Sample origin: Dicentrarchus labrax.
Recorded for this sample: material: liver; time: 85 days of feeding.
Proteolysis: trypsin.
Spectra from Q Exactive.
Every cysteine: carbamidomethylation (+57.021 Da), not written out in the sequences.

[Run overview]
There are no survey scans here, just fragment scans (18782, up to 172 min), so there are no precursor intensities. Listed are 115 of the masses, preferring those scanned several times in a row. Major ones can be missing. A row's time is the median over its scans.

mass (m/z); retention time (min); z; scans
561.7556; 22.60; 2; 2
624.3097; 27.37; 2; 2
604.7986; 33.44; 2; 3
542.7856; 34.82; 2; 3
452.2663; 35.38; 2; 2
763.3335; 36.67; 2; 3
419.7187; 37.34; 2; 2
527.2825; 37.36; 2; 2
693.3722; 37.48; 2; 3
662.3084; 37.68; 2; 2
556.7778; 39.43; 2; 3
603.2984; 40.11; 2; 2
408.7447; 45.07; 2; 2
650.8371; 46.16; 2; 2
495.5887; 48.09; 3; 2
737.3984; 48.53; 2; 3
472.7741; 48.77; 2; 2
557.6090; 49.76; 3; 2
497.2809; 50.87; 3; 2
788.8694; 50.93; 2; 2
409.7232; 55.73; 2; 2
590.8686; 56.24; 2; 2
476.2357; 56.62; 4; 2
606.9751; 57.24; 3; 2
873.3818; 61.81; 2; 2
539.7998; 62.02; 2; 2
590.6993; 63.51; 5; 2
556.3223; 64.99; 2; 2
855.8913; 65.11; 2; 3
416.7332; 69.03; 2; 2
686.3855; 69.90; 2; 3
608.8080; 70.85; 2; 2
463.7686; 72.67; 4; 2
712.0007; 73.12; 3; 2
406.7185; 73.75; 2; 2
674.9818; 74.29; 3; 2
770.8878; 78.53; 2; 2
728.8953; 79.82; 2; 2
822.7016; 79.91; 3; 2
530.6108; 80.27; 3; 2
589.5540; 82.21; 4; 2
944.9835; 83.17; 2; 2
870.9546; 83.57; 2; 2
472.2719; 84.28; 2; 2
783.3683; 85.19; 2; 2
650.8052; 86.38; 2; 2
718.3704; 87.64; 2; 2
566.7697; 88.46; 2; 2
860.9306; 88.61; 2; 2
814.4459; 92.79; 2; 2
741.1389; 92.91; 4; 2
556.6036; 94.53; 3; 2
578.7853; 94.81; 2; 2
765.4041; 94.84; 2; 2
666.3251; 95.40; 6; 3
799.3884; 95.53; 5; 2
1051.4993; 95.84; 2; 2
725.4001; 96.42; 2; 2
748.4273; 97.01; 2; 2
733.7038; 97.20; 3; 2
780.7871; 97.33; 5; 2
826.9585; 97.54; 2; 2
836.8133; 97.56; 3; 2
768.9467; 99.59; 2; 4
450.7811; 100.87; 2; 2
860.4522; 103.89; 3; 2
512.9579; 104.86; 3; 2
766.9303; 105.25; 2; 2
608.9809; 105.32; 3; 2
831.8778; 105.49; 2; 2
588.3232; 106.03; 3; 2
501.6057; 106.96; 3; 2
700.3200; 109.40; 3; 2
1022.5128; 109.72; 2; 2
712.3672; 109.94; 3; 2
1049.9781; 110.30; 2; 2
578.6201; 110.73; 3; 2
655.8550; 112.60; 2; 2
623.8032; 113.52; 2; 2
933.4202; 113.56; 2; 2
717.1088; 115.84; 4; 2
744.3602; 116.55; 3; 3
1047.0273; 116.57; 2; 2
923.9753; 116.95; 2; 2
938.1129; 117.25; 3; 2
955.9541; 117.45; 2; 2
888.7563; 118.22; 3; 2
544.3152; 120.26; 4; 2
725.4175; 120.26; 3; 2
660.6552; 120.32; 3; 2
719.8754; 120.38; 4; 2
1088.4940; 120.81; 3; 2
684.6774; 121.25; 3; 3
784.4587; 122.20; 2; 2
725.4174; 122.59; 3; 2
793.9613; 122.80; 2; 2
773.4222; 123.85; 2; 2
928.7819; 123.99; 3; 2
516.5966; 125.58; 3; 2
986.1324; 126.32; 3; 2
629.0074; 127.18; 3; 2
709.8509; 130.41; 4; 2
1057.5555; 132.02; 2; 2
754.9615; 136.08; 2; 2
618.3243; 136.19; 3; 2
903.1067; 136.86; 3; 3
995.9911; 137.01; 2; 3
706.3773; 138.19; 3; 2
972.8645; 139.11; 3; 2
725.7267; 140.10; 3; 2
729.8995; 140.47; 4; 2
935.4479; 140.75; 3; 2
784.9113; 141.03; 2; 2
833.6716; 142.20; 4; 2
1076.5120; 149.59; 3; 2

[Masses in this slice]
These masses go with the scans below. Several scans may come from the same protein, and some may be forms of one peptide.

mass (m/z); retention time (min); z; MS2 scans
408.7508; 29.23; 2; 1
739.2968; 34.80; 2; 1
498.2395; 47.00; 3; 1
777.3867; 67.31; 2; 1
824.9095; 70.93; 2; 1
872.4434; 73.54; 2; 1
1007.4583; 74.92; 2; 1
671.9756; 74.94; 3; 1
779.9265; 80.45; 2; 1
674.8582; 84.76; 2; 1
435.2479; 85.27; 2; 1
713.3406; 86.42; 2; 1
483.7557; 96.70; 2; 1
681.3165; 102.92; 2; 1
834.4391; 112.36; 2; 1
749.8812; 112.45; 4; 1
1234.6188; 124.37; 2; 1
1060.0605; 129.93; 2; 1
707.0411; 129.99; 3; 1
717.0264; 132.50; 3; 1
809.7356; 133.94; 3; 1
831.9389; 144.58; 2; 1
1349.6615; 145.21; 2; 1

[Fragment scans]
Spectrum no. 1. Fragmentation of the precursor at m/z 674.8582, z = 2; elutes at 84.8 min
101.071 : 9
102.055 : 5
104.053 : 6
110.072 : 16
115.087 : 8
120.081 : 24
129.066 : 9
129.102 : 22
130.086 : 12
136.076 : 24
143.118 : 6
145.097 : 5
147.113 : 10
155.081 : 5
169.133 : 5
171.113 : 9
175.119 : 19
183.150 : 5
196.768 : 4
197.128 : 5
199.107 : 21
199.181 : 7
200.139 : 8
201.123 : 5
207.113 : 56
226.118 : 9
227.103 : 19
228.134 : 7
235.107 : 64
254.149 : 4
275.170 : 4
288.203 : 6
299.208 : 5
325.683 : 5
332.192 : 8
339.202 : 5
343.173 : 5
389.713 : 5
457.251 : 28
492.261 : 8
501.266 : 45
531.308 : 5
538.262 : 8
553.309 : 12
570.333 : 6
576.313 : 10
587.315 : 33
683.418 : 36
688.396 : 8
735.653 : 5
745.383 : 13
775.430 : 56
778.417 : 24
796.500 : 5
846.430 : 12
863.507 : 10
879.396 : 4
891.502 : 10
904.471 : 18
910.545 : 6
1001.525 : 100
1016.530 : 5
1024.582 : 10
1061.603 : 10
Likeliest peptide: SFIPESGTEIIR [firm, 99%]
Protein: UDENN domain-containing protein (LOC127377989, A0A8P4KQP4)
Assignments: 1001.525 [y9], 235.107 [b2], 207.113 [a2], 775.430 [y7], 501.266 [y9²⁺], 120.081 [imm(F)], 199.107 [internal-PE-CO], 175.119 [y1], 227.103 [internal-PE], 904.471 [y8], 688.396 [y6], 492.261 [y9-H2O²⁺], 288.203 [y2], 102.055 [imm(E)]
Another precursor seems to contribute: GERPLPQILGLTASPGTGGAK, charge 3, m/z 674.04; its peaks: 147.113 [y1], 275.170 [y3], 332.192 [y4], 343.173 [b3], 553.309 [b5], 587.315 [y7], 745.383 [y9], 778.417 [b7], 846.430 [y10], 891.502 [b8], 1016.530 [y12], 1061.603 [b10]

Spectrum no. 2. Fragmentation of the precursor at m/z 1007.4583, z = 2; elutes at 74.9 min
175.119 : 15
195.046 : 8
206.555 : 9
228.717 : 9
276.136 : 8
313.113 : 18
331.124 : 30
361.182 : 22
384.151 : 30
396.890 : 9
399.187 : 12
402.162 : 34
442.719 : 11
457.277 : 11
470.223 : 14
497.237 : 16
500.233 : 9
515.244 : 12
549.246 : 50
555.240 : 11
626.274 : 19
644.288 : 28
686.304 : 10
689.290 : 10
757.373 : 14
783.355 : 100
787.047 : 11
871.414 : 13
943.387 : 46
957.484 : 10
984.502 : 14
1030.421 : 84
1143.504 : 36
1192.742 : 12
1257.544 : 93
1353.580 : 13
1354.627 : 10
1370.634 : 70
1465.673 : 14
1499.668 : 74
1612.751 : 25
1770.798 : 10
Likeliest peptide: SGADALELNLSCPHGMGER [firm, 99%]
Protein: Dihydropyrimidine dehydrogenase [NADP(+)] (dpydb, A0A8C4DAH5)
Assignments: 783.355 [y7], 1257.544 [y11], 1030.421 [y9], 1499.668 [y13], 1370.634 [y12], 549.246 [y5], 943.387 [y8], 1143.504 [y10], 402.162 [b5], 384.151 [b5-H2O], 331.124 [b4], 644.288 [b7], 1612.751 [y14], 361.182 [y3], 626.274 [b7-H2O], 313.113 [b4-H2O], 497.237 [b6-H2O], 175.119 [y1], 757.373 [b8], 1465.673 [b14], 984.502 [b10], 871.414 [b9], 515.244 [b6], 686.304 [y6]

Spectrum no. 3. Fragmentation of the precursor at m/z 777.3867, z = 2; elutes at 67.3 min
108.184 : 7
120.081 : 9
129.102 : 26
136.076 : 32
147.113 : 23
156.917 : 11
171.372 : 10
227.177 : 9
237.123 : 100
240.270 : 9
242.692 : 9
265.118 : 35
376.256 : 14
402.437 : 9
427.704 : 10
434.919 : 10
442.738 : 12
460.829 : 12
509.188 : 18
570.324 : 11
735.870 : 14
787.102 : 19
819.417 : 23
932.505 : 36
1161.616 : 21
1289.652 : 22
Likeliest peptide: TYEDILDNVDTKK [firm, 99%]
Protein: Sulfurtransferase (LOC127354484, A0A8P4KQJ4)
Assignments: 237.123 [a2], 932.505 [y8], 265.118 [b2], 136.076 [imm(Y)], 129.102 [y1-H2O], 819.417 [y7], 147.113 [y1], 1289.652 [y11], 509.188 [b4], 376.256 [y3], 227.177 [internal-IL]

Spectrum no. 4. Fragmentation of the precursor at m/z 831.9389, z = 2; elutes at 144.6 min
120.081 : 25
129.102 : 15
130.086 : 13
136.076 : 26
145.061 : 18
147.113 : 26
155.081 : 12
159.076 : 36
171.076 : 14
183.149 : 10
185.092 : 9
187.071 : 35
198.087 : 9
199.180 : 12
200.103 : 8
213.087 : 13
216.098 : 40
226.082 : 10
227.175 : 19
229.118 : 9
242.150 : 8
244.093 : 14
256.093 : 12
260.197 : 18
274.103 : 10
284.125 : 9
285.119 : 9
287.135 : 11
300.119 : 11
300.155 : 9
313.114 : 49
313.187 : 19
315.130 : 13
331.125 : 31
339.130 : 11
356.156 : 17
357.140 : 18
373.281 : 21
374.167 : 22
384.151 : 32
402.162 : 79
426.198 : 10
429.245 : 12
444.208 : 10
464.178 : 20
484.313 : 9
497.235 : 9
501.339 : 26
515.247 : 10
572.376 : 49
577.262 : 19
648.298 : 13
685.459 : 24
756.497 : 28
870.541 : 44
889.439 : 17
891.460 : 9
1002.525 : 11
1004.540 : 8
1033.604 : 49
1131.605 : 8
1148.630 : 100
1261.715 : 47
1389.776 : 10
Likeliest peptide: DASGAIDYNALAQLLK [firm, 99%]
Protein: Phosphorylase b kinase regulatory subunit (phka1a, A0A8C4HTU6)
Assignments: 1148.630 [y10], 402.162 [b5], 313.114 [b4-H2O], 572.376 [y5], 1033.604 [y9], 1261.715 [y11], 870.541 [y8], 216.098 [internal-ASG], 159.076 [a2], 187.071 [b2], 384.151 [b5-H2O], 331.125 [b4], 756.497 [y7], 501.339 [y4], 136.076 [imm(Y)], 147.113 [y1], 685.459 [y6], 374.167 [a5], 373.281 [y3], 464.178 [internal-DYNA], 227.175 [internal-LL], 313.187 [internal-LAQ], 145.061 [internal-SG], 260.197 [y2], 129.102 [y1-H2O], 130.086 [y1-NH3], 256.093 [b3-H2O], 199.180 [internal-LL-CO], 287.135 [internal-ASGA], 1389.776 [y13], 515.247 [b6], 274.103 [b3], 229.118 [internal-ID], 300.155 [internal-AID], 484.313 [y4-NH3], 497.235 [b6-H2O], 198.087 [internal-ASG-H2O], 1131.605 [y10-NH3], 242.150 [internal-QL], 200.103 [internal-AQ]

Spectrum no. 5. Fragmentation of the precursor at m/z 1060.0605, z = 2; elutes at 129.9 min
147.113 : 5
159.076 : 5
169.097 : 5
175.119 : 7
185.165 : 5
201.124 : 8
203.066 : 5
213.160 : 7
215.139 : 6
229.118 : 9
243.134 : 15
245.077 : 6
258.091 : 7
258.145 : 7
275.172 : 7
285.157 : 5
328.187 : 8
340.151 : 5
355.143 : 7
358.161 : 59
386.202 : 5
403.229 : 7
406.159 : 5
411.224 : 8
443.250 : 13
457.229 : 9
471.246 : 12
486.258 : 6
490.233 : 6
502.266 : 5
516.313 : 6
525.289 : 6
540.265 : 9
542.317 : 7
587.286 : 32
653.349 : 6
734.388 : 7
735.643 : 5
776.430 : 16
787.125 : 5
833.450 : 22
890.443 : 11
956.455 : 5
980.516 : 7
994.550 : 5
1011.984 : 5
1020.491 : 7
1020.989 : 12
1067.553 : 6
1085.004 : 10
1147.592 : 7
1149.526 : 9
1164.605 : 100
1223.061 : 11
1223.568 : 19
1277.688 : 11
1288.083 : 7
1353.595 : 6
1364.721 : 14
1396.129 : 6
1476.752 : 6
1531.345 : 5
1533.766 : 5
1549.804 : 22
Likeliest peptide: LEDLVGQSLPSFGPYLQQK [firm, 99%]
Protein: Dihydropyrimidine dehydrogenase [NADP(+)] (dpydb, A0A8C4DAH5)
Assignments: 1164.605 [y10], 358.161 [b3], 833.450 [y7], 1549.804 [y14], 776.430 [y6], 243.134 [b2], 1364.721 [y12], 443.250 [a4], 471.246 [b4], 1277.688 [y11], 457.229 [internal-EDLV], 229.118 [internal-DL], 328.187 [internal-DLV], 201.124 [internal-SL], 980.516 [y8], 275.172 [y2], 403.229 [y3], 258.145 [y2-NH3], 213.160 [internal-LV], 516.313 [y4], 215.139 [a2], 245.077 [internal-ED], 1067.553 [y9], 185.165 [internal-LV-CO], 147.113 [y1], 386.202 [y3-NH3], 502.266 [internal-PYLQ], 285.157 [internal-VGQ], 340.151 [b3-H2O]

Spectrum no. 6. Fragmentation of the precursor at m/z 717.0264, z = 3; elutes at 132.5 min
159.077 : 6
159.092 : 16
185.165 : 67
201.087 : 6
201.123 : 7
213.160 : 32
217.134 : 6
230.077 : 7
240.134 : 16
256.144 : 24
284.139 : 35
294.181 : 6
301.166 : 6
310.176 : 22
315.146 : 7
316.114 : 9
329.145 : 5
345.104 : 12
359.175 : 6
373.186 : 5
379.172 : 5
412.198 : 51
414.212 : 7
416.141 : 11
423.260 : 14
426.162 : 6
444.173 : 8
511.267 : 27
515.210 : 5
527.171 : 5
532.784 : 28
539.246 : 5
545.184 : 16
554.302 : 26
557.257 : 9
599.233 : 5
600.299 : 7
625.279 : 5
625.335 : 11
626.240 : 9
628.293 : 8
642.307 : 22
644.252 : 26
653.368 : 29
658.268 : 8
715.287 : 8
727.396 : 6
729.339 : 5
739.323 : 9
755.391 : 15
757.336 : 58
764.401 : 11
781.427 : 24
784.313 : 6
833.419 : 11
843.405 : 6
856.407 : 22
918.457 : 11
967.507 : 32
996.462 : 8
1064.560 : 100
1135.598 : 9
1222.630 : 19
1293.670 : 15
Likeliest peptide: IVGGDDAEVASAPWQVMLYK [firm, 99%]
Protein: Prothrombin (f2, A0A8C4GZK5)
Assignments: 1064.560 [y8], 185.165 [a2], 757.336 [b8], 412.198 [internal-PWQ], 284.139 [internal-PW], 967.507 [y7], 213.160 [b2], 653.368 [y5], 532.784 [y8²⁺], 511.267 [internal-PWQV], 554.302 [y4], 256.144 [internal-PW-CO], 781.427 [y6], 310.176 [y2], 642.307 [internal-PWQVM], 856.407 [b9], 1222.630 [y10], 159.092 [imm(W)], 755.391 [internal-PWQVML], 1293.670 [y11], 423.260 [y3], 345.104 [internal-GGDD], 764.401 [y6-NH3], 1135.598 [y9], 557.257 [b6], 739.323 [b8-H2O], 316.114 [internal-DAE], 628.293 [b7], 996.462 [b11-H2O], 230.077 [internal-GGD], 600.299 [a7], 315.146 [internal-WQ], 414.212 [internal-WQV], 201.087 [internal-AE], 159.077 [internal-AS], 359.175 [internal-QVM], 539.246 [b6-H2O], 729.339 [a8], 329.145 [internal-VGGD]

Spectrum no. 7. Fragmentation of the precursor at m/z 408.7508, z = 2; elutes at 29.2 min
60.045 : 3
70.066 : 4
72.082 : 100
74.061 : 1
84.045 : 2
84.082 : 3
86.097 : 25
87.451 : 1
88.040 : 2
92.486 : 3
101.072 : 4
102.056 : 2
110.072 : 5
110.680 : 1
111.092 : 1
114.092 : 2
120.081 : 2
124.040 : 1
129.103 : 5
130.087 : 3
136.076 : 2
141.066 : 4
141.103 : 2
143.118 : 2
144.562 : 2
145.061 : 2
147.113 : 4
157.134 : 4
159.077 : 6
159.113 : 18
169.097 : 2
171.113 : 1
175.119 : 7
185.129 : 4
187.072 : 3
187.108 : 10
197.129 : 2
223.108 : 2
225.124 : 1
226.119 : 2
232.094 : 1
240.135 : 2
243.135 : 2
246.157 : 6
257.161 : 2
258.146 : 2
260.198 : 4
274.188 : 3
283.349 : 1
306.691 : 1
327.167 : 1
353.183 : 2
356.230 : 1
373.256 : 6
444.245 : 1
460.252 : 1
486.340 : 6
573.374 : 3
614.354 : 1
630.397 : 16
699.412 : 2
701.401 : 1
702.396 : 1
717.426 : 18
Likeliest peptide: VSAVSVVR [firm, 99%]
Protein: EF-hand domain-containing protein (LOC127363442, A0A8C4FEA1)
Assignments: 72.082 [imm(V)], 717.426 [y7], 159.113 [a2], 630.397 [y6], 187.108 [b2], 175.119 [y1], 373.256 [y3], 159.077 [internal-SA], 141.066 [internal-SA-H2O], 274.188 [y2], 60.045 [imm(S)], 257.161 [y2-NH3], 258.146 [b3], 699.412 [y7-H2O], 240.135 [b3-H2O], 143.118 [internal-AV-CO], 169.097 [b2-H2O], 356.230 [y3-NH3], 171.113 [internal-AV], 444.245 [b5]

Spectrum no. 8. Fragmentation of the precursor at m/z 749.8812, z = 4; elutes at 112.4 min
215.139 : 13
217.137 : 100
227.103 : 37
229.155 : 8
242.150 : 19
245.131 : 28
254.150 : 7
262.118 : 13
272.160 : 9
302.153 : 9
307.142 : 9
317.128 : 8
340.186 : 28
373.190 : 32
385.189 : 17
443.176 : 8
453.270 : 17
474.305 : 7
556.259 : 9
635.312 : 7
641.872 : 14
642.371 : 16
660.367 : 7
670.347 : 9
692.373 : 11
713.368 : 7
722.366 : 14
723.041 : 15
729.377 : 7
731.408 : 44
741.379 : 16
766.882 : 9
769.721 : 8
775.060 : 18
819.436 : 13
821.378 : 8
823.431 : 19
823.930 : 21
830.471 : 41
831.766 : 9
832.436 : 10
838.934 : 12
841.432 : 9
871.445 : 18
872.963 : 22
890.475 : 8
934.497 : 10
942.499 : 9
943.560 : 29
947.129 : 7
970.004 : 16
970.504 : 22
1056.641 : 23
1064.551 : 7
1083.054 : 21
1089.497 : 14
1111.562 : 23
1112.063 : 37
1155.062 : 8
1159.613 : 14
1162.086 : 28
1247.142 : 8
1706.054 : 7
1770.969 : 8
Likeliest peptide: MLQMGITGPEGHVLSRPEELEAEAVFR [good, 90%]
Protein: Dihydropyrimidinase like 3 (dpysl3, A0A8C4HKY2)
Assignments: 217.137 [a2], 1112.063 [y20²⁺ isotope], 373.190 [b3], 1162.086 [y21²⁺], 245.131 [b2], 1111.562 [y20²⁺], 970.504 [y17²⁺ isotope], 872.963 [y15²⁺], 1083.054 [y19²⁺], 823.930 [y14²⁺ isotope], 823.431 [y14²⁺], 775.060 [y21³⁺], 970.004 [y17²⁺], 741.379 [y20³⁺], 722.366 [y19³⁺], 692.373 [y6], 934.497 [y8], 766.882 [y13²⁺], 831.766 [y23³⁺], 302.153 [internal-MGI], 272.160 [internal-GIT], 317.128 [internal-QMG], 1247.142 [y23²⁺], 254.150 [internal-GIT-H2O]

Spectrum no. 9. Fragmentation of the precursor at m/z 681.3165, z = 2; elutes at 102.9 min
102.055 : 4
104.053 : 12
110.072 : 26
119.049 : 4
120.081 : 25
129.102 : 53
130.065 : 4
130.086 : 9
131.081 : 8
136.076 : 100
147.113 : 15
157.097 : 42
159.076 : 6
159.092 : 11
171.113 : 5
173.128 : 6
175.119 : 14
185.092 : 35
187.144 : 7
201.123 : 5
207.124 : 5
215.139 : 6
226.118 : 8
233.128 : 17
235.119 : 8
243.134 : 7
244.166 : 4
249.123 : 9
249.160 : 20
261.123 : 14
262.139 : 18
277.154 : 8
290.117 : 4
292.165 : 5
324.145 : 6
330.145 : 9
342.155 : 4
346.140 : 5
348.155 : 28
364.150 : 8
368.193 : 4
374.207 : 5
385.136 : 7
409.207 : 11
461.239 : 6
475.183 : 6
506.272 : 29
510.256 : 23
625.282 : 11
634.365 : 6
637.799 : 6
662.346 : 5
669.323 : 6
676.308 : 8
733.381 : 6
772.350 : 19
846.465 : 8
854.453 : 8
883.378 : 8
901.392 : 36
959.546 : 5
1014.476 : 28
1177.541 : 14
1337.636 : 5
Likeliest peptide: SPYLEFDTFDK [firm, 99%]
Protein: Ribosome quality control complex subunit NEMF (LOC127360869, A0A8C4E9Y6)
Assignments: 136.076 [imm(Y)], 129.102 [y1-H2O], 157.097 [a2], 901.392 [y7], 185.092 [b2], 1014.476 [y8], 348.155 [b3], 120.081 [imm(F)], 510.256 [y4], 249.160 [internal-YL-CO], 772.350 [y6], 262.139 [y2], 233.128 [internal-PY-CO], 147.113 [y1], 261.123 [internal-PY], 1177.541 [y9], 409.207 [y3], 625.282 [y5], 130.086 [y1-NH3], 330.145 [b3-H2O], 249.123 [internal-TF], 883.378 [y7-H2O], 364.150 [internal-FDT], 277.154 [internal-YL], 243.134 [internal-LE], 215.139 [internal-LE-CO], 461.239 [b4], 637.799 [y10²⁺], 374.207 [internal-PYL], 346.140 [internal-FDT-H2O], 102.055 [imm(E)]

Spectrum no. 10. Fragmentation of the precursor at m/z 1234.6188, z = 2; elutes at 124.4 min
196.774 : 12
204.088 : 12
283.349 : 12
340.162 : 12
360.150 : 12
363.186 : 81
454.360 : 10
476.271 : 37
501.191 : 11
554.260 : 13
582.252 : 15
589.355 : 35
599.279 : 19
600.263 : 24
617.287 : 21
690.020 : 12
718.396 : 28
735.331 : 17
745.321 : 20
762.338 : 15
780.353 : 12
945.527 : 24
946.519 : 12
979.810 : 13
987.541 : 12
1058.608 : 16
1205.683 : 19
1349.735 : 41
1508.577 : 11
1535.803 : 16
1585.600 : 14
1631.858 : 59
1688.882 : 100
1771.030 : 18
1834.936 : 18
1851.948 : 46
Likeliest peptide: GTTSGNVYGPGQGSFLNIELISEK [good, 90%]
Protein: Dihydropyrimidine dehydrogenase [NADP(+)] (dpydb, A0A8C4DAH5)
Assignments: 1688.882 [y16], 363.186 [y3], 1631.858 [y15], 1851.948 [y17], 1349.735 [y12], 476.271 [y4], 589.355 [y5], 718.396 [y6], 945.527 [y8], 600.263 [b7-NH3], 617.287 [b7], 1205.683 [y10], 599.279 [b7-H2O], 1834.936 [y17-NH3], 1058.608 [y9], 762.338 [b8-H2O], 780.353 [b8], 360.150 [internal-TSGN], 340.162 [internal-GPGQ], 501.191 [b6-NH3]

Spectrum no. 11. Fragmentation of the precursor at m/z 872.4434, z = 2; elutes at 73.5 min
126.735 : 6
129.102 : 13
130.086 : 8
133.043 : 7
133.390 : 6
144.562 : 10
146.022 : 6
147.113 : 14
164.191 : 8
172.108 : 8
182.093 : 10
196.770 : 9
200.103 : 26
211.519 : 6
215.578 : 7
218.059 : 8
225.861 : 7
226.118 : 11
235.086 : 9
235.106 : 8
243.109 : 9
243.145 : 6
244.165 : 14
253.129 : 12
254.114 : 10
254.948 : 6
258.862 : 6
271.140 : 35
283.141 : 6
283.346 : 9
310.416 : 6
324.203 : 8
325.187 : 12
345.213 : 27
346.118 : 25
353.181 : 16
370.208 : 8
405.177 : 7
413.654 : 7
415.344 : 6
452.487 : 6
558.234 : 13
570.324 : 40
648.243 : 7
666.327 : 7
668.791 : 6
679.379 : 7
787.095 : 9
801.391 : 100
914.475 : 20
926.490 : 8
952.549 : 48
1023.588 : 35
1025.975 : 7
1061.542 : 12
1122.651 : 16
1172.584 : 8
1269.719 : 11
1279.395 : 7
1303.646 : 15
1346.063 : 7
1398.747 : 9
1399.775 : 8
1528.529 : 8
Likeliest peptide: CGQEFVAPTLAPQPTK [firm, 99%]
Protein: Prothrombin (f2, A0A8C4GZK5)
Assignments: 952.549 [y9], 570.324 [y5], 1023.588 [y10], 345.213 [y3], 346.118 [b3], 1122.651 [y11], 147.113 [y1], 129.102 [y1-H2O], 1269.719 [y12], 130.086 [y1-NH3], 218.059 [b2], 405.177 [internal-QEF], 133.043 [a1]
Another precursor seems to contribute: QAAVANQFIPMNTNPK, charge 2, m/z 872.45; its peaks: 200.103 [b2], 244.165 [y2], 271.140 [b3], 370.208 [b4], 801.391 [y7], 914.475 [y8], 1061.542 [y9], 1303.646 [y11]

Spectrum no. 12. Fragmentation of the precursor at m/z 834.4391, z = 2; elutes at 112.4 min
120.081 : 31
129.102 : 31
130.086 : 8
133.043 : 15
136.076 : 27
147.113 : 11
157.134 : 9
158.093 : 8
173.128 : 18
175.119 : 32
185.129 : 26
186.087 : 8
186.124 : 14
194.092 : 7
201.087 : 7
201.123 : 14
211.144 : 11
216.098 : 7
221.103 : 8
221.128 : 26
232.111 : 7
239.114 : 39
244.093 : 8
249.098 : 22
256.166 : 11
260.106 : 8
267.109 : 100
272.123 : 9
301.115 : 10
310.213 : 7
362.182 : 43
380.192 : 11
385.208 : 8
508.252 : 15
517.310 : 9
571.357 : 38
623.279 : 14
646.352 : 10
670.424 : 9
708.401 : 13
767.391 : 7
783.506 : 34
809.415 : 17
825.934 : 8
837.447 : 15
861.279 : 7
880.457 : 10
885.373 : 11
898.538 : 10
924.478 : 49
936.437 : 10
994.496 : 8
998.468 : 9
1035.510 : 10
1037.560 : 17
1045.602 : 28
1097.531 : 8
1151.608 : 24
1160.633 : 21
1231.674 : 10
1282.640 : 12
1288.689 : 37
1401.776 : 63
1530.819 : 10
Likeliest peptide: HELGADFDLVPSLVR [firm, 99%]
Protein: Complement component 5 (A0A8P4K0Z8)
Assignments: 267.109 [b2], 1401.776 [y13], 362.182 [b3-H2O], 239.114 [a2], 571.357 [y5], 1288.689 [y12], 783.506 [y7], 175.119 [y1], 120.081 [imm(F)], 1045.602 [y9], 249.098 [b2-H2O], 1160.633 [y10], 173.128 [internal-SL-CO], 508.252 [b5], 623.279 [b6], 201.123 [internal-SL], 885.373 [b8], 380.192 [b3], 1231.674 [y11], 1530.819 [y14], 898.538 [y8], 670.424 [y6], 998.468 [b9], 1097.531 [b10], 825.934 [parent-NH3²⁺], 244.093 [internal-GAD], 158.093 [y1-NH3], 310.213 [internal-LVP]

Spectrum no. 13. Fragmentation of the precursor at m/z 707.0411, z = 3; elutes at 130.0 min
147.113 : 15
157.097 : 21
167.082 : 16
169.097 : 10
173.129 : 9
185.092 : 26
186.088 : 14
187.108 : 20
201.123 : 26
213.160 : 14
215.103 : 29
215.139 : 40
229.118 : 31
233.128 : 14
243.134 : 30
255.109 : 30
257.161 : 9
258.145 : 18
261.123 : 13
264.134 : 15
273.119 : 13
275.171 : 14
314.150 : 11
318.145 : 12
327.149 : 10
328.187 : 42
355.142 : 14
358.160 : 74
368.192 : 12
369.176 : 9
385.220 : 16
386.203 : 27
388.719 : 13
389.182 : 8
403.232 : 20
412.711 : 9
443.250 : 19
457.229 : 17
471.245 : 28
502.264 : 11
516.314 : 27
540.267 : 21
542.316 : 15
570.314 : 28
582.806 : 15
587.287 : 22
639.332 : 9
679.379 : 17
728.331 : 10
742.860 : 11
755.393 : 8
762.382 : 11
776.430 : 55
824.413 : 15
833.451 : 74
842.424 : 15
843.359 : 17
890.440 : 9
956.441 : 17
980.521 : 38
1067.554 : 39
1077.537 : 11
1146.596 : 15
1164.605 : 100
Same neutral mass as scan 5, at another charge and at about the same time. Shared peaks include that scan's y2, y3, y4, y6, y7, y8, y9 and y10.
Likeliest peptide: LEDLVGQSLPSFGPYLQQK [firm, 99%]
Protein: Dihydropyrimidine dehydrogenase [NADP(+)] (dpydb, A0A8C4DAH5)
Assignments: 1164.605 [y10], 358.160 [b3], 833.451 [y7], 776.430 [y6], 328.187 [internal-DLV], 215.139 [a2], 1067.554 [y9], 980.521 [y8], 229.118 [internal-DL], 243.134 [b2], 255.109 [internal-GQS-H2O], 471.245 [b4], 570.314 [b5], 386.203 [y3-NH3], 516.314 [y4], 185.092 [internal-PS], 201.123 [internal-SL], 157.097 [internal-VG], 403.232 [y3], 443.250 [a4], 258.145 [y2-NH3], 679.379 [y5], 457.229 [internal-EDLV], 167.082 [internal-PS-H2O], 385.220 [y3-H2O], 582.806 [y10²⁺], 824.413 [b8-H2O], 1146.596 [y10-H2O], 147.113 [y1], 542.316 [a5], 842.424 [b8], 213.160 [internal-LV], 233.128 [internal-PY-CO], 186.088 [internal-GQ], 275.171 [y2], 261.123 [internal-PY], 388.719 [y6²⁺], 273.119 [internal-GQS], 318.145 [internal-GPY], 502.264 [internal-PYLQ], 257.161 [y2-H2O], 173.129 [internal-SL-CO], 389.182 [internal-PSFG], 755.393 [b7]

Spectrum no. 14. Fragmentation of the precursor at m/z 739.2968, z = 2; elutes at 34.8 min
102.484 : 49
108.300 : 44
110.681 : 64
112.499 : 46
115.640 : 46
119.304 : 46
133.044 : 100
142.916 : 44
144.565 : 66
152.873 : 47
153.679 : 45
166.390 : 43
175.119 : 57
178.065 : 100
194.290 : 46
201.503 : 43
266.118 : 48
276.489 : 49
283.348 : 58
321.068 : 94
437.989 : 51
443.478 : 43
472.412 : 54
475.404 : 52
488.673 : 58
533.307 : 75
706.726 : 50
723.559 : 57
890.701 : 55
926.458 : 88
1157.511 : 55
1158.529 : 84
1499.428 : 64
Likeliest peptide: CCCATYESASLR [good, 90%]
Protein: Carnitine O-acetyltransferase a (A0A8C4F0H7)
Assignments: 133.044 [a1], 321.068 [b2], 926.458 [y8], 533.307 [y5], 175.119 [y1], 1157.511 [y10]

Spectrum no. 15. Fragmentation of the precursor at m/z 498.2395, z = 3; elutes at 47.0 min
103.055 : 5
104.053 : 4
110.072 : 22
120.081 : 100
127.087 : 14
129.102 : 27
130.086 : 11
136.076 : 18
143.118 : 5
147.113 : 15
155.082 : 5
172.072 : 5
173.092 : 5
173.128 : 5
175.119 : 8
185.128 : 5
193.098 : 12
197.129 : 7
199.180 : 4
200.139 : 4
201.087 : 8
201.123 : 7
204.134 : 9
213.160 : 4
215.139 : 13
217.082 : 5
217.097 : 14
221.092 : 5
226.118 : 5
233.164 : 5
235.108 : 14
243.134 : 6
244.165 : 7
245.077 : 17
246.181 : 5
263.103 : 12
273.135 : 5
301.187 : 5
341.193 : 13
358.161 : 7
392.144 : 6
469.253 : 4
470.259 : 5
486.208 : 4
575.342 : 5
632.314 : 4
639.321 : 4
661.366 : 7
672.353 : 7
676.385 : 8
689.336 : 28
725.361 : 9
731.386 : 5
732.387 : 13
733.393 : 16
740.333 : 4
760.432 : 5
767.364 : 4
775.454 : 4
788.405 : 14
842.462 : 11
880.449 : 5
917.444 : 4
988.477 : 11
Likeliest peptide: FDEIAEVGYQHGK [firm, 99%]
Protein: lysophospholipase (pnpla7a, A0A8C4DJG6)
Assignments: 120.081 [imm(F)], 689.336 [y6], 129.102 [y1-H2O], 110.072 [imm(H)], 136.076 [imm(Y)], 245.077 [internal-DE], 147.113 [y1], 788.405 [y7], 235.108 [a2], 341.193 [y3], 215.139 [internal-EI-CO], 263.103 [b2], 193.098 [internal-GY-CO], 130.086 [y1-NH3], 988.477 [y9], 204.134 [y2], 201.087 [internal-AE], 358.161 [internal-DEI], 392.144 [b3], 243.134 [internal-EI], 185.128 [internal-IA], 173.092 [internal-AE-CO], 217.082 [internal-DE-CO], 221.092 [internal-GY], 486.208 [internal-GYQH], 917.444 [y8], 632.314 [y5], 469.253 [y4]

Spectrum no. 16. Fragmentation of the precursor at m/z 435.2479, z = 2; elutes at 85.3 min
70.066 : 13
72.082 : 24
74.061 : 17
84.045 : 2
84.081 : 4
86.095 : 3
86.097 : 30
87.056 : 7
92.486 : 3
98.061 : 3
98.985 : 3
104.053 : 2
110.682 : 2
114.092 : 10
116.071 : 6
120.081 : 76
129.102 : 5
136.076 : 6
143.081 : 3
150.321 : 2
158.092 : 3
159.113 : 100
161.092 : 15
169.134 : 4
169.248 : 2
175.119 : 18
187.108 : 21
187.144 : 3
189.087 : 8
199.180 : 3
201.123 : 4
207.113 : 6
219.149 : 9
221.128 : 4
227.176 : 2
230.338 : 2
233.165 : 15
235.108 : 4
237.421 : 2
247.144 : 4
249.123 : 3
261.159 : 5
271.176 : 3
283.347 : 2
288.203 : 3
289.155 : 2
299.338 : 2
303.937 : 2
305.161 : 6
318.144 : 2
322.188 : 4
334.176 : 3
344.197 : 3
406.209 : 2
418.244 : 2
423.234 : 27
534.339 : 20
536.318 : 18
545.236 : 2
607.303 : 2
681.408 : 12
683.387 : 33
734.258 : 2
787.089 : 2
Likeliest peptide: SVFLTFR [firm, 99%]
Protein: Complement component 5 (A0A8P4K0Z8)
Assignments: 159.113 [a2], 120.081 [imm(F)], 683.387 [y5], 86.097 [imm(L/I)], 423.234 [y3], 72.082 [imm(V)], 187.108 [b2], 536.318 [y4], 175.119 [y1], 74.061 [imm(T)], 233.165 [internal-FL-CO], 219.149 [internal-VF-CO], 305.161 [y2-NH3], 261.159 [internal-FL], 247.144 [internal-VF], 322.188 [y2], 221.128 [internal-TF-CO], 334.176 [b3], 158.092 [y1-NH3], 249.123 [internal-TF], 406.209 [y3-NH3]

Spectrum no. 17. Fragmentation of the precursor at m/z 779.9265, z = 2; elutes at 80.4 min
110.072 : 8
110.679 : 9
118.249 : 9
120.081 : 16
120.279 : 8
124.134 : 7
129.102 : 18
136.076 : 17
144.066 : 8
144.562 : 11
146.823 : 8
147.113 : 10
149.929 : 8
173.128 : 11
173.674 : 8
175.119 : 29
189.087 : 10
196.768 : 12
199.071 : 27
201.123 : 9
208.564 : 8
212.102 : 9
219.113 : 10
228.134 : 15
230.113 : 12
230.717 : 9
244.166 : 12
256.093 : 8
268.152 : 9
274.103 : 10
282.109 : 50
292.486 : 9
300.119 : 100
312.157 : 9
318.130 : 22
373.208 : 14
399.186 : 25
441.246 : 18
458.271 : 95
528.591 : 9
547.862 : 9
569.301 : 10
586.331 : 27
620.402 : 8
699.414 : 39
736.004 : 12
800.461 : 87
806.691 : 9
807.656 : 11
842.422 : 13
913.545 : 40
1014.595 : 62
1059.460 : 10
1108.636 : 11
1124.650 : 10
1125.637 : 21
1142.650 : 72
Likeliest peptide: DTTVQTLTLQPSVR [firm, 99%]
Protein: von Willebrand factor A domain-containing protein 8 (vwa8, A0A8C4IV58)
Assignments: 300.119 [b3-H2O], 458.271 [y4], 800.461 [y7], 1142.650 [y10], 1014.595 [y9], 913.545 [y8], 699.414 [y6], 175.119 [y1], 586.331 [y5], 199.071 [b2-H2O], 399.186 [b4-H2O], 318.130 [b3], 441.246 [y4-NH3], 228.134 [internal-VQ], 842.422 [b8-H2O], 230.113 [internal-QT], 173.128 [internal-TV-CO], 189.087 [a2], 1124.650 [y10-H2O], 569.301 [y5-NH3], 201.123 [internal-TV], 212.102 [internal-QT-H2O]

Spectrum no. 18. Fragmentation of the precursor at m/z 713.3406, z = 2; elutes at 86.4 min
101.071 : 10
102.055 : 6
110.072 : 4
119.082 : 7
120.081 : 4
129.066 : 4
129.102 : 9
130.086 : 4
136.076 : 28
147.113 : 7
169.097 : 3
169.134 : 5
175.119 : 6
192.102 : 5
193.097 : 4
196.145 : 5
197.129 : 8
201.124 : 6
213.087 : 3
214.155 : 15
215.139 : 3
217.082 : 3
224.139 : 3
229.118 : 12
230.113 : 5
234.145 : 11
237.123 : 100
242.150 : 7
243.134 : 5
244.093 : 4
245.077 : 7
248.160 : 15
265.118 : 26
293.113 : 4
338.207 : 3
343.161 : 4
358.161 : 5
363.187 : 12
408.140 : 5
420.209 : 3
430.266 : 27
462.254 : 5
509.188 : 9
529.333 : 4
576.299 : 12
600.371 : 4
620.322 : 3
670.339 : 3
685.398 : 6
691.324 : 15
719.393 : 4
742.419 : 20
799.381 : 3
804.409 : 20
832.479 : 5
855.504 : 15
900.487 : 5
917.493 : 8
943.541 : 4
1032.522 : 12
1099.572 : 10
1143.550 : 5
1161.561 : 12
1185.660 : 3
Compared with scan 3, this peptide measures about 128.09 Da lighter. Shared peaks include that scan's b2, b4 and y1. Shifted by that mass: that scan's y3 to 248.160 (y2 here), y7 to 691.324 (y6 here), y8 to 804.409 (y7 here), y11 to 1161.561 (y10 here).
Likeliest peptide: TYEDILDNVDTK [firm, 99%]
Protein: Sulfurtransferase (LOC127354484, A0A8P4KQJ4)
Assignments: 237.123 [a2], 136.076 [imm(Y)], 265.118 [b2], 804.409 [y7], 248.160 [y2], 691.324 [y6], 229.118 [internal-DI], 1032.522 [y9], 363.187 [y3], 1161.561 [y10], 576.299 [y5], 129.102 [y1-H2O], 509.188 [b4], 917.493 [y8], 147.113 [y1], 245.077 [internal-ED], 102.055 [imm(E)], 201.124 [internal-DI-CO], 408.140 [internal-YED], 358.161 [internal-EDI], 462.254 [y4], 1143.550 [y10-H2O], 293.113 [internal-YE], 130.086 [y1-NH3], 343.161 [internal-LDN], 217.082 [internal-DT]

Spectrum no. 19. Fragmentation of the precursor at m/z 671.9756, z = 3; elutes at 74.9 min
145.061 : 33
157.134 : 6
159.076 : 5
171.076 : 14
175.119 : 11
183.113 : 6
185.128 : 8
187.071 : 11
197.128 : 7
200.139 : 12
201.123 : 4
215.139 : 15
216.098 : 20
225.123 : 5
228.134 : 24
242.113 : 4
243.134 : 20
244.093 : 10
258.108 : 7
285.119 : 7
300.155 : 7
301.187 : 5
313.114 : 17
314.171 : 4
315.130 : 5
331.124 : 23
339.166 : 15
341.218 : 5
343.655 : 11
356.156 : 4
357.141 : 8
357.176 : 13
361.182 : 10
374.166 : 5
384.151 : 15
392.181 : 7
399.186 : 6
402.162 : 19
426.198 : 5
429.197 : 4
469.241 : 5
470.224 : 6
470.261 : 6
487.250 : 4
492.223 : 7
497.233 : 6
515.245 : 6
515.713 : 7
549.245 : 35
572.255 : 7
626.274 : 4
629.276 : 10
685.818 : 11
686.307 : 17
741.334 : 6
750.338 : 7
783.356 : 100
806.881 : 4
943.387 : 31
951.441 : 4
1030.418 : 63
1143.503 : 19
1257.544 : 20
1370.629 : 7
Same neutral mass as scan 2, in a different charge state and at about the same time. Recurring here: scan 2's y5, y6, y7, y8, y9, y10, y11 and y12.
Likeliest peptide: SGADALELNLSCPHGMGER [firm, 99%]
Protein: Dihydropyrimidine dehydrogenase [NADP(+)] (dpydb, A0A8C4DAH5)
Assignments: 783.356 [y7], 1030.418 [y9], 549.245 [y5], 145.061 [b2], 943.387 [y8], 228.134 [internal-LN], 331.124 [b4], 243.134 [internal-LE], 1257.544 [y11], 216.098 [b3], 402.162 [b5], 1143.503 [y10], 686.307 [y6], 313.114 [b4-H2O], 339.166 [internal-ELN-H2O], 215.139 [internal-LE-CO], 384.151 [b5-H2O], 357.176 [internal-ELN], 200.139 [internal-LN-CO], 175.119 [y1], 343.655 [y6²⁺], 187.071 [internal-AD], 685.818 [y12²⁺], 361.182 [y3], 244.093 [internal-GAD], 629.276 [y11²⁺], 185.128 [internal-AL], 258.108 [internal-ADA], 515.713 [y9²⁺], 1370.629 [y12], 750.338 [y13²⁺], 492.223 [y4], 572.255 [y10²⁺], 392.181 [y7²⁺], 300.155 [internal-DAL], 183.113 [internal-LS-H2O], 515.245 [b6], 157.134 [internal-AL-CO], 470.261 [internal-LELN], 497.233 [b6-H2O], 741.334 [y13-H2O²⁺], 159.076 [internal-AD-CO], 341.218 [internal-LNL], 315.130 [internal-GADA], 225.123 [internal-LE-H2O], 374.166 [a5], 626.274 [b7-H2O], 487.250 [a6], 314.171 [internal-ALE], 201.123 [internal-LS], 429.197 [internal-DALE], 806.881 [y14²⁺]

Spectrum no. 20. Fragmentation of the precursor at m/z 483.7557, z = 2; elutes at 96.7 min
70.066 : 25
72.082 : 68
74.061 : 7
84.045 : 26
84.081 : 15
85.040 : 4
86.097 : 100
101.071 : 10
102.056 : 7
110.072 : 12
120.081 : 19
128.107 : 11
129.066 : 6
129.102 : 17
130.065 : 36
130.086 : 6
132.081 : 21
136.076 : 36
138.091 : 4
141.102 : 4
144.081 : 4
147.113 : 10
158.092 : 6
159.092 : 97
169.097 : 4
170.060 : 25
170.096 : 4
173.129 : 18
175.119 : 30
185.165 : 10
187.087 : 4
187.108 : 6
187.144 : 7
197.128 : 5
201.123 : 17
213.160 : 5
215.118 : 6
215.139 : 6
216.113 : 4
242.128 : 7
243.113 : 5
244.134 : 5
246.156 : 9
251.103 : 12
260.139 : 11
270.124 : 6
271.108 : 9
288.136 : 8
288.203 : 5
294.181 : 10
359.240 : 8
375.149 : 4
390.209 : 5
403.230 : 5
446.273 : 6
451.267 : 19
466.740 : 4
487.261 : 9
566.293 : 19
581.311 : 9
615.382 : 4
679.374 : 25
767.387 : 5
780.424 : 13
Likeliest peptide: WTLDYLR [firm, 99%]
Protein: JmjC domain-containing protein (jmjd7, A0A8P4GDZ5)
Assignments: 86.097 [imm(L/I)], 159.092 [imm(W)], 136.076 [imm(Y)], 175.119 [y1], 679.374 [y5], 451.267 [y3], 566.293 [y4], 780.424 [y6], 260.139 [a2], 288.136 [b2], 74.061 [imm(T)], 187.144 [internal-TL-CO], 215.139 [internal-TL], 270.124 [b2-H2O], 158.092 [y1-NH3], 288.203 [y2], 197.128 [internal-TL-H2O]

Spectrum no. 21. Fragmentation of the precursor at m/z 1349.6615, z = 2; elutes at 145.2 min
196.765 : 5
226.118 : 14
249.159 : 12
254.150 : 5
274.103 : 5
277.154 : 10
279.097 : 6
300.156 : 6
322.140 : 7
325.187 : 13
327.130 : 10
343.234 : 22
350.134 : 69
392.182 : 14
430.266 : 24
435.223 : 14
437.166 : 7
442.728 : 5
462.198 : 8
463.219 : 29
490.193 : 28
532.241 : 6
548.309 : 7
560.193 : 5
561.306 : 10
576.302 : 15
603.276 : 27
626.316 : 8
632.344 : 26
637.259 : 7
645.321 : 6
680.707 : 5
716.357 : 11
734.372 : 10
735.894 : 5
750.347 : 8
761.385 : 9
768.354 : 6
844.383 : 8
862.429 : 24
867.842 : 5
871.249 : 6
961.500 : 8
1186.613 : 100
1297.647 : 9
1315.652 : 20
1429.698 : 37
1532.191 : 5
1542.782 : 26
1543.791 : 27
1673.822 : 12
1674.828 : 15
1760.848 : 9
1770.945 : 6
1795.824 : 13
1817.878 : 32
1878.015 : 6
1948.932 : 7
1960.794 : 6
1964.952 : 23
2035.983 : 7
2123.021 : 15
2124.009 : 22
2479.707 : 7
Likeliest peptide: ADYIISAFGSMLNEPQVTEAMSPVK [firm, 99%]
Protein: Dihydropyrimidine dehydrogenase [NADP(+)] (dpydb, A0A8C4DAH5)
Assignments: 1186.613 [y11], 350.134 [b3], 1429.698 [y13], 1817.878 [y17], 463.219 [b4], 1543.791 [y14 isotope], 1542.782 [y14], 632.344 [y6], 430.266 [y4], 862.429 [y8], 1964.952 [y18], 343.234 [y3], 2124.009 [y20 isotope], 1315.652 [y12], 2123.021 [y20], 1674.828 [y15 isotope], 576.302 [b5], 435.223 [a4], 226.118 [internal-PQ], 392.182 [internal-DYI], 325.187 [internal-PQV], 1673.822 [y15], 249.159 [internal-YI-CO], 716.357 [b7-H2O], 277.154 [internal-YI], 561.306 [y5], 734.372 [b7], 761.385 [y7], 1760.848 [y16], 1297.647 [y12-H2O], 626.316 [internal-PQVTEA], 961.500 [y9], 2035.983 [y19], 322.140 [a3], 548.309 [a5], 645.321 [b6-H2O], 279.097 [internal-DY]

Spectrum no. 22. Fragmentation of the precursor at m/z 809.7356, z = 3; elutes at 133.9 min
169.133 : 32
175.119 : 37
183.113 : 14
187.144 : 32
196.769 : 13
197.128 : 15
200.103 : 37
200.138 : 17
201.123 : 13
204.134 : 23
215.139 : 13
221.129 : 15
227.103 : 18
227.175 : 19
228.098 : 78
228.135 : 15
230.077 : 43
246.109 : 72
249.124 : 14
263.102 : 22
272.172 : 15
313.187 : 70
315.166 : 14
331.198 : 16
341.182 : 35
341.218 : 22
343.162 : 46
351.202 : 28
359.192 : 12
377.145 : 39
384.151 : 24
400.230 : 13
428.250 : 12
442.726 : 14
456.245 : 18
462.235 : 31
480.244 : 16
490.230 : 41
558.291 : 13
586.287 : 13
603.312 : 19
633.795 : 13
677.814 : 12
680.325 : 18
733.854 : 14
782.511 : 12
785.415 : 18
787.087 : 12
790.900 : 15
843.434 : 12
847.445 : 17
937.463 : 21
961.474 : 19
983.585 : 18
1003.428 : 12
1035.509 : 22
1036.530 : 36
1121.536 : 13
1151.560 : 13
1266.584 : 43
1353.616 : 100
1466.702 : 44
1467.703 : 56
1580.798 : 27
Likeliest peptide: no reliable match

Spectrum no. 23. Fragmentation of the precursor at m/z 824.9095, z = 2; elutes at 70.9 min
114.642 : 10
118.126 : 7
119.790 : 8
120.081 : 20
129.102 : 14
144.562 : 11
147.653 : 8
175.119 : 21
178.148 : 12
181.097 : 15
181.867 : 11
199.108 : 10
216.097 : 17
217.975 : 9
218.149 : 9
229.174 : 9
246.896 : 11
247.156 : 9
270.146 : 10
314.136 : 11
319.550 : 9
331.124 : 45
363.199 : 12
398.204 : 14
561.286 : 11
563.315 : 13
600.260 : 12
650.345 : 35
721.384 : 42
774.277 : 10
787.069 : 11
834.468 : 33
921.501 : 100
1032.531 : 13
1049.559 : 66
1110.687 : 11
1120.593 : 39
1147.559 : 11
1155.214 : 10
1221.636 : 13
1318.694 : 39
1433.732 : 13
Likeliest peptide: TNDPTAQSLASSLSTR [firm, 99%]
Protein: von Willebrand factor A domain-containing protein 8 (vwa8, A0A8C4IV58)
Assignments: 921.501 [y9], 1049.559 [y10], 331.124 [b3], 721.384 [y7], 1318.694 [y13], 1120.593 [y11], 650.345 [y6], 834.468 [y8], 175.119 [y1], 216.097 [b2], 181.097 [internal-PT-H2O], 398.204 [internal-PTAQ], 563.315 [y5], 1221.636 [y12], 1032.531 [y10-NH3], 1433.732 [y14], 363.199 [y3], 600.260 [b6], 314.136 [internal-DPT], 270.146 [internal-PTA], 199.108 [internal-PT]

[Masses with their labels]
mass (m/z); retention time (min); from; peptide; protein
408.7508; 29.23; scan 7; VSAVSVVR; EF-hand domain-containing protein (A0A8C4FEA1)
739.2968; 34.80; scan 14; CCCATYESASLR; Carnitine O-acetyltransferase a (A0A8C4F0H7)
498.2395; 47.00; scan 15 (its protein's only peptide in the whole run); FDEIAEVGYQHGK; pnpla7a (rests on one peptide)
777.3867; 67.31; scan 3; TYEDILDNVDTKK; Sulfurtransferase (A0A8P4KQJ4)
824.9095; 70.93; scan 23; TNDPTAQSLASSLSTR; vwa8
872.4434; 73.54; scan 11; CGQEFVAPTLAPQPTK; Prothrombin (A0A8C4GZK5)
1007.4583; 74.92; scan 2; SGADALELNLSCPHGMGER; dpydb
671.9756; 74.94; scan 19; SGADALELNLSCPHGMGER; dpydb
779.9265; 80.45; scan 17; DTTVQTLTLQPSVR; vwa8
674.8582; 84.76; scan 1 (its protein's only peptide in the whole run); SFIPESGTEIIR; UDENN domain-containing protein (A0A8P4KQP4) (rests on one peptide)
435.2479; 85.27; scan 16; SVFLTFR; Complement component 5 (A0A8P4K0Z8)
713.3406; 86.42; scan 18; TYEDILDNVDTK; Sulfurtransferase (A0A8P4KQJ4)
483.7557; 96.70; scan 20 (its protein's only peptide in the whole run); WTLDYLR; jmjd7 (rests on one peptide)
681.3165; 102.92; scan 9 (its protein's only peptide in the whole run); SPYLEFDTFDK; Ribosome quality control complex subunit NEMF (A0A8C4E9Y6) (rests on one peptide)
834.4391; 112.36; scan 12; HELGADFDLVPSLVR; Complement component 5 (A0A8P4K0Z8)
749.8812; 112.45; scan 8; MLQMGITGPEGHVLSRPEELEAEAVFR; dpysl3
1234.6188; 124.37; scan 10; GTTSGNVYGPGQGSFLNIELISEK; dpydb
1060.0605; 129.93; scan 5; LEDLVGQSLPSFGPYLQQK; dpydb
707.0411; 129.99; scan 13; LEDLVGQSLPSFGPYLQQK; dpydb
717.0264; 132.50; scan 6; IVGGDDAEVASAPWQVMLYK; Prothrombin (A0A8C4GZK5)
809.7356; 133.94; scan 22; unknown; -
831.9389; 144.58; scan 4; DASGAIDYNALAQLLK; phka1a
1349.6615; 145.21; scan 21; ADYIISAFGSMLNEPQVTEAMSPVK; dpydb

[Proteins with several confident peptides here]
- Scans 2, 5, 10, 13, 19 and 21: 4 peptides of Dihydropyrimidine dehydrogenase [NADP(+)] (dpydb, A0A8C4DAH5). These scans cover residues 428-452, 590-613, 657-675 and 864-882 of its 1025 residues.
- Scans 3 and 18: 2 peptides of Sulfurtransferase (LOC127354484, A0A8P4KQJ4). These scans cover residues 160-172 of its 292 residues.
- Scans 6 and 11: 2 peptides of Prothrombin (f2, A0A8C4GZK5). These scans cover residues 191-206 and 358-377 of its 619 residues.
- Scans 12 and 16: 2 peptides of Complement component 5 (A0A8P4K0Z8). These scans cover residues 196-202 and 791-805 of its 1730 residues.
- Scans 17 and 23: 2 peptides of von Willebrand factor A domain-containing protein 8 (vwa8, A0A8C4IV58). These scans cover residues 642-657 and 805-818 of its 1902 residues.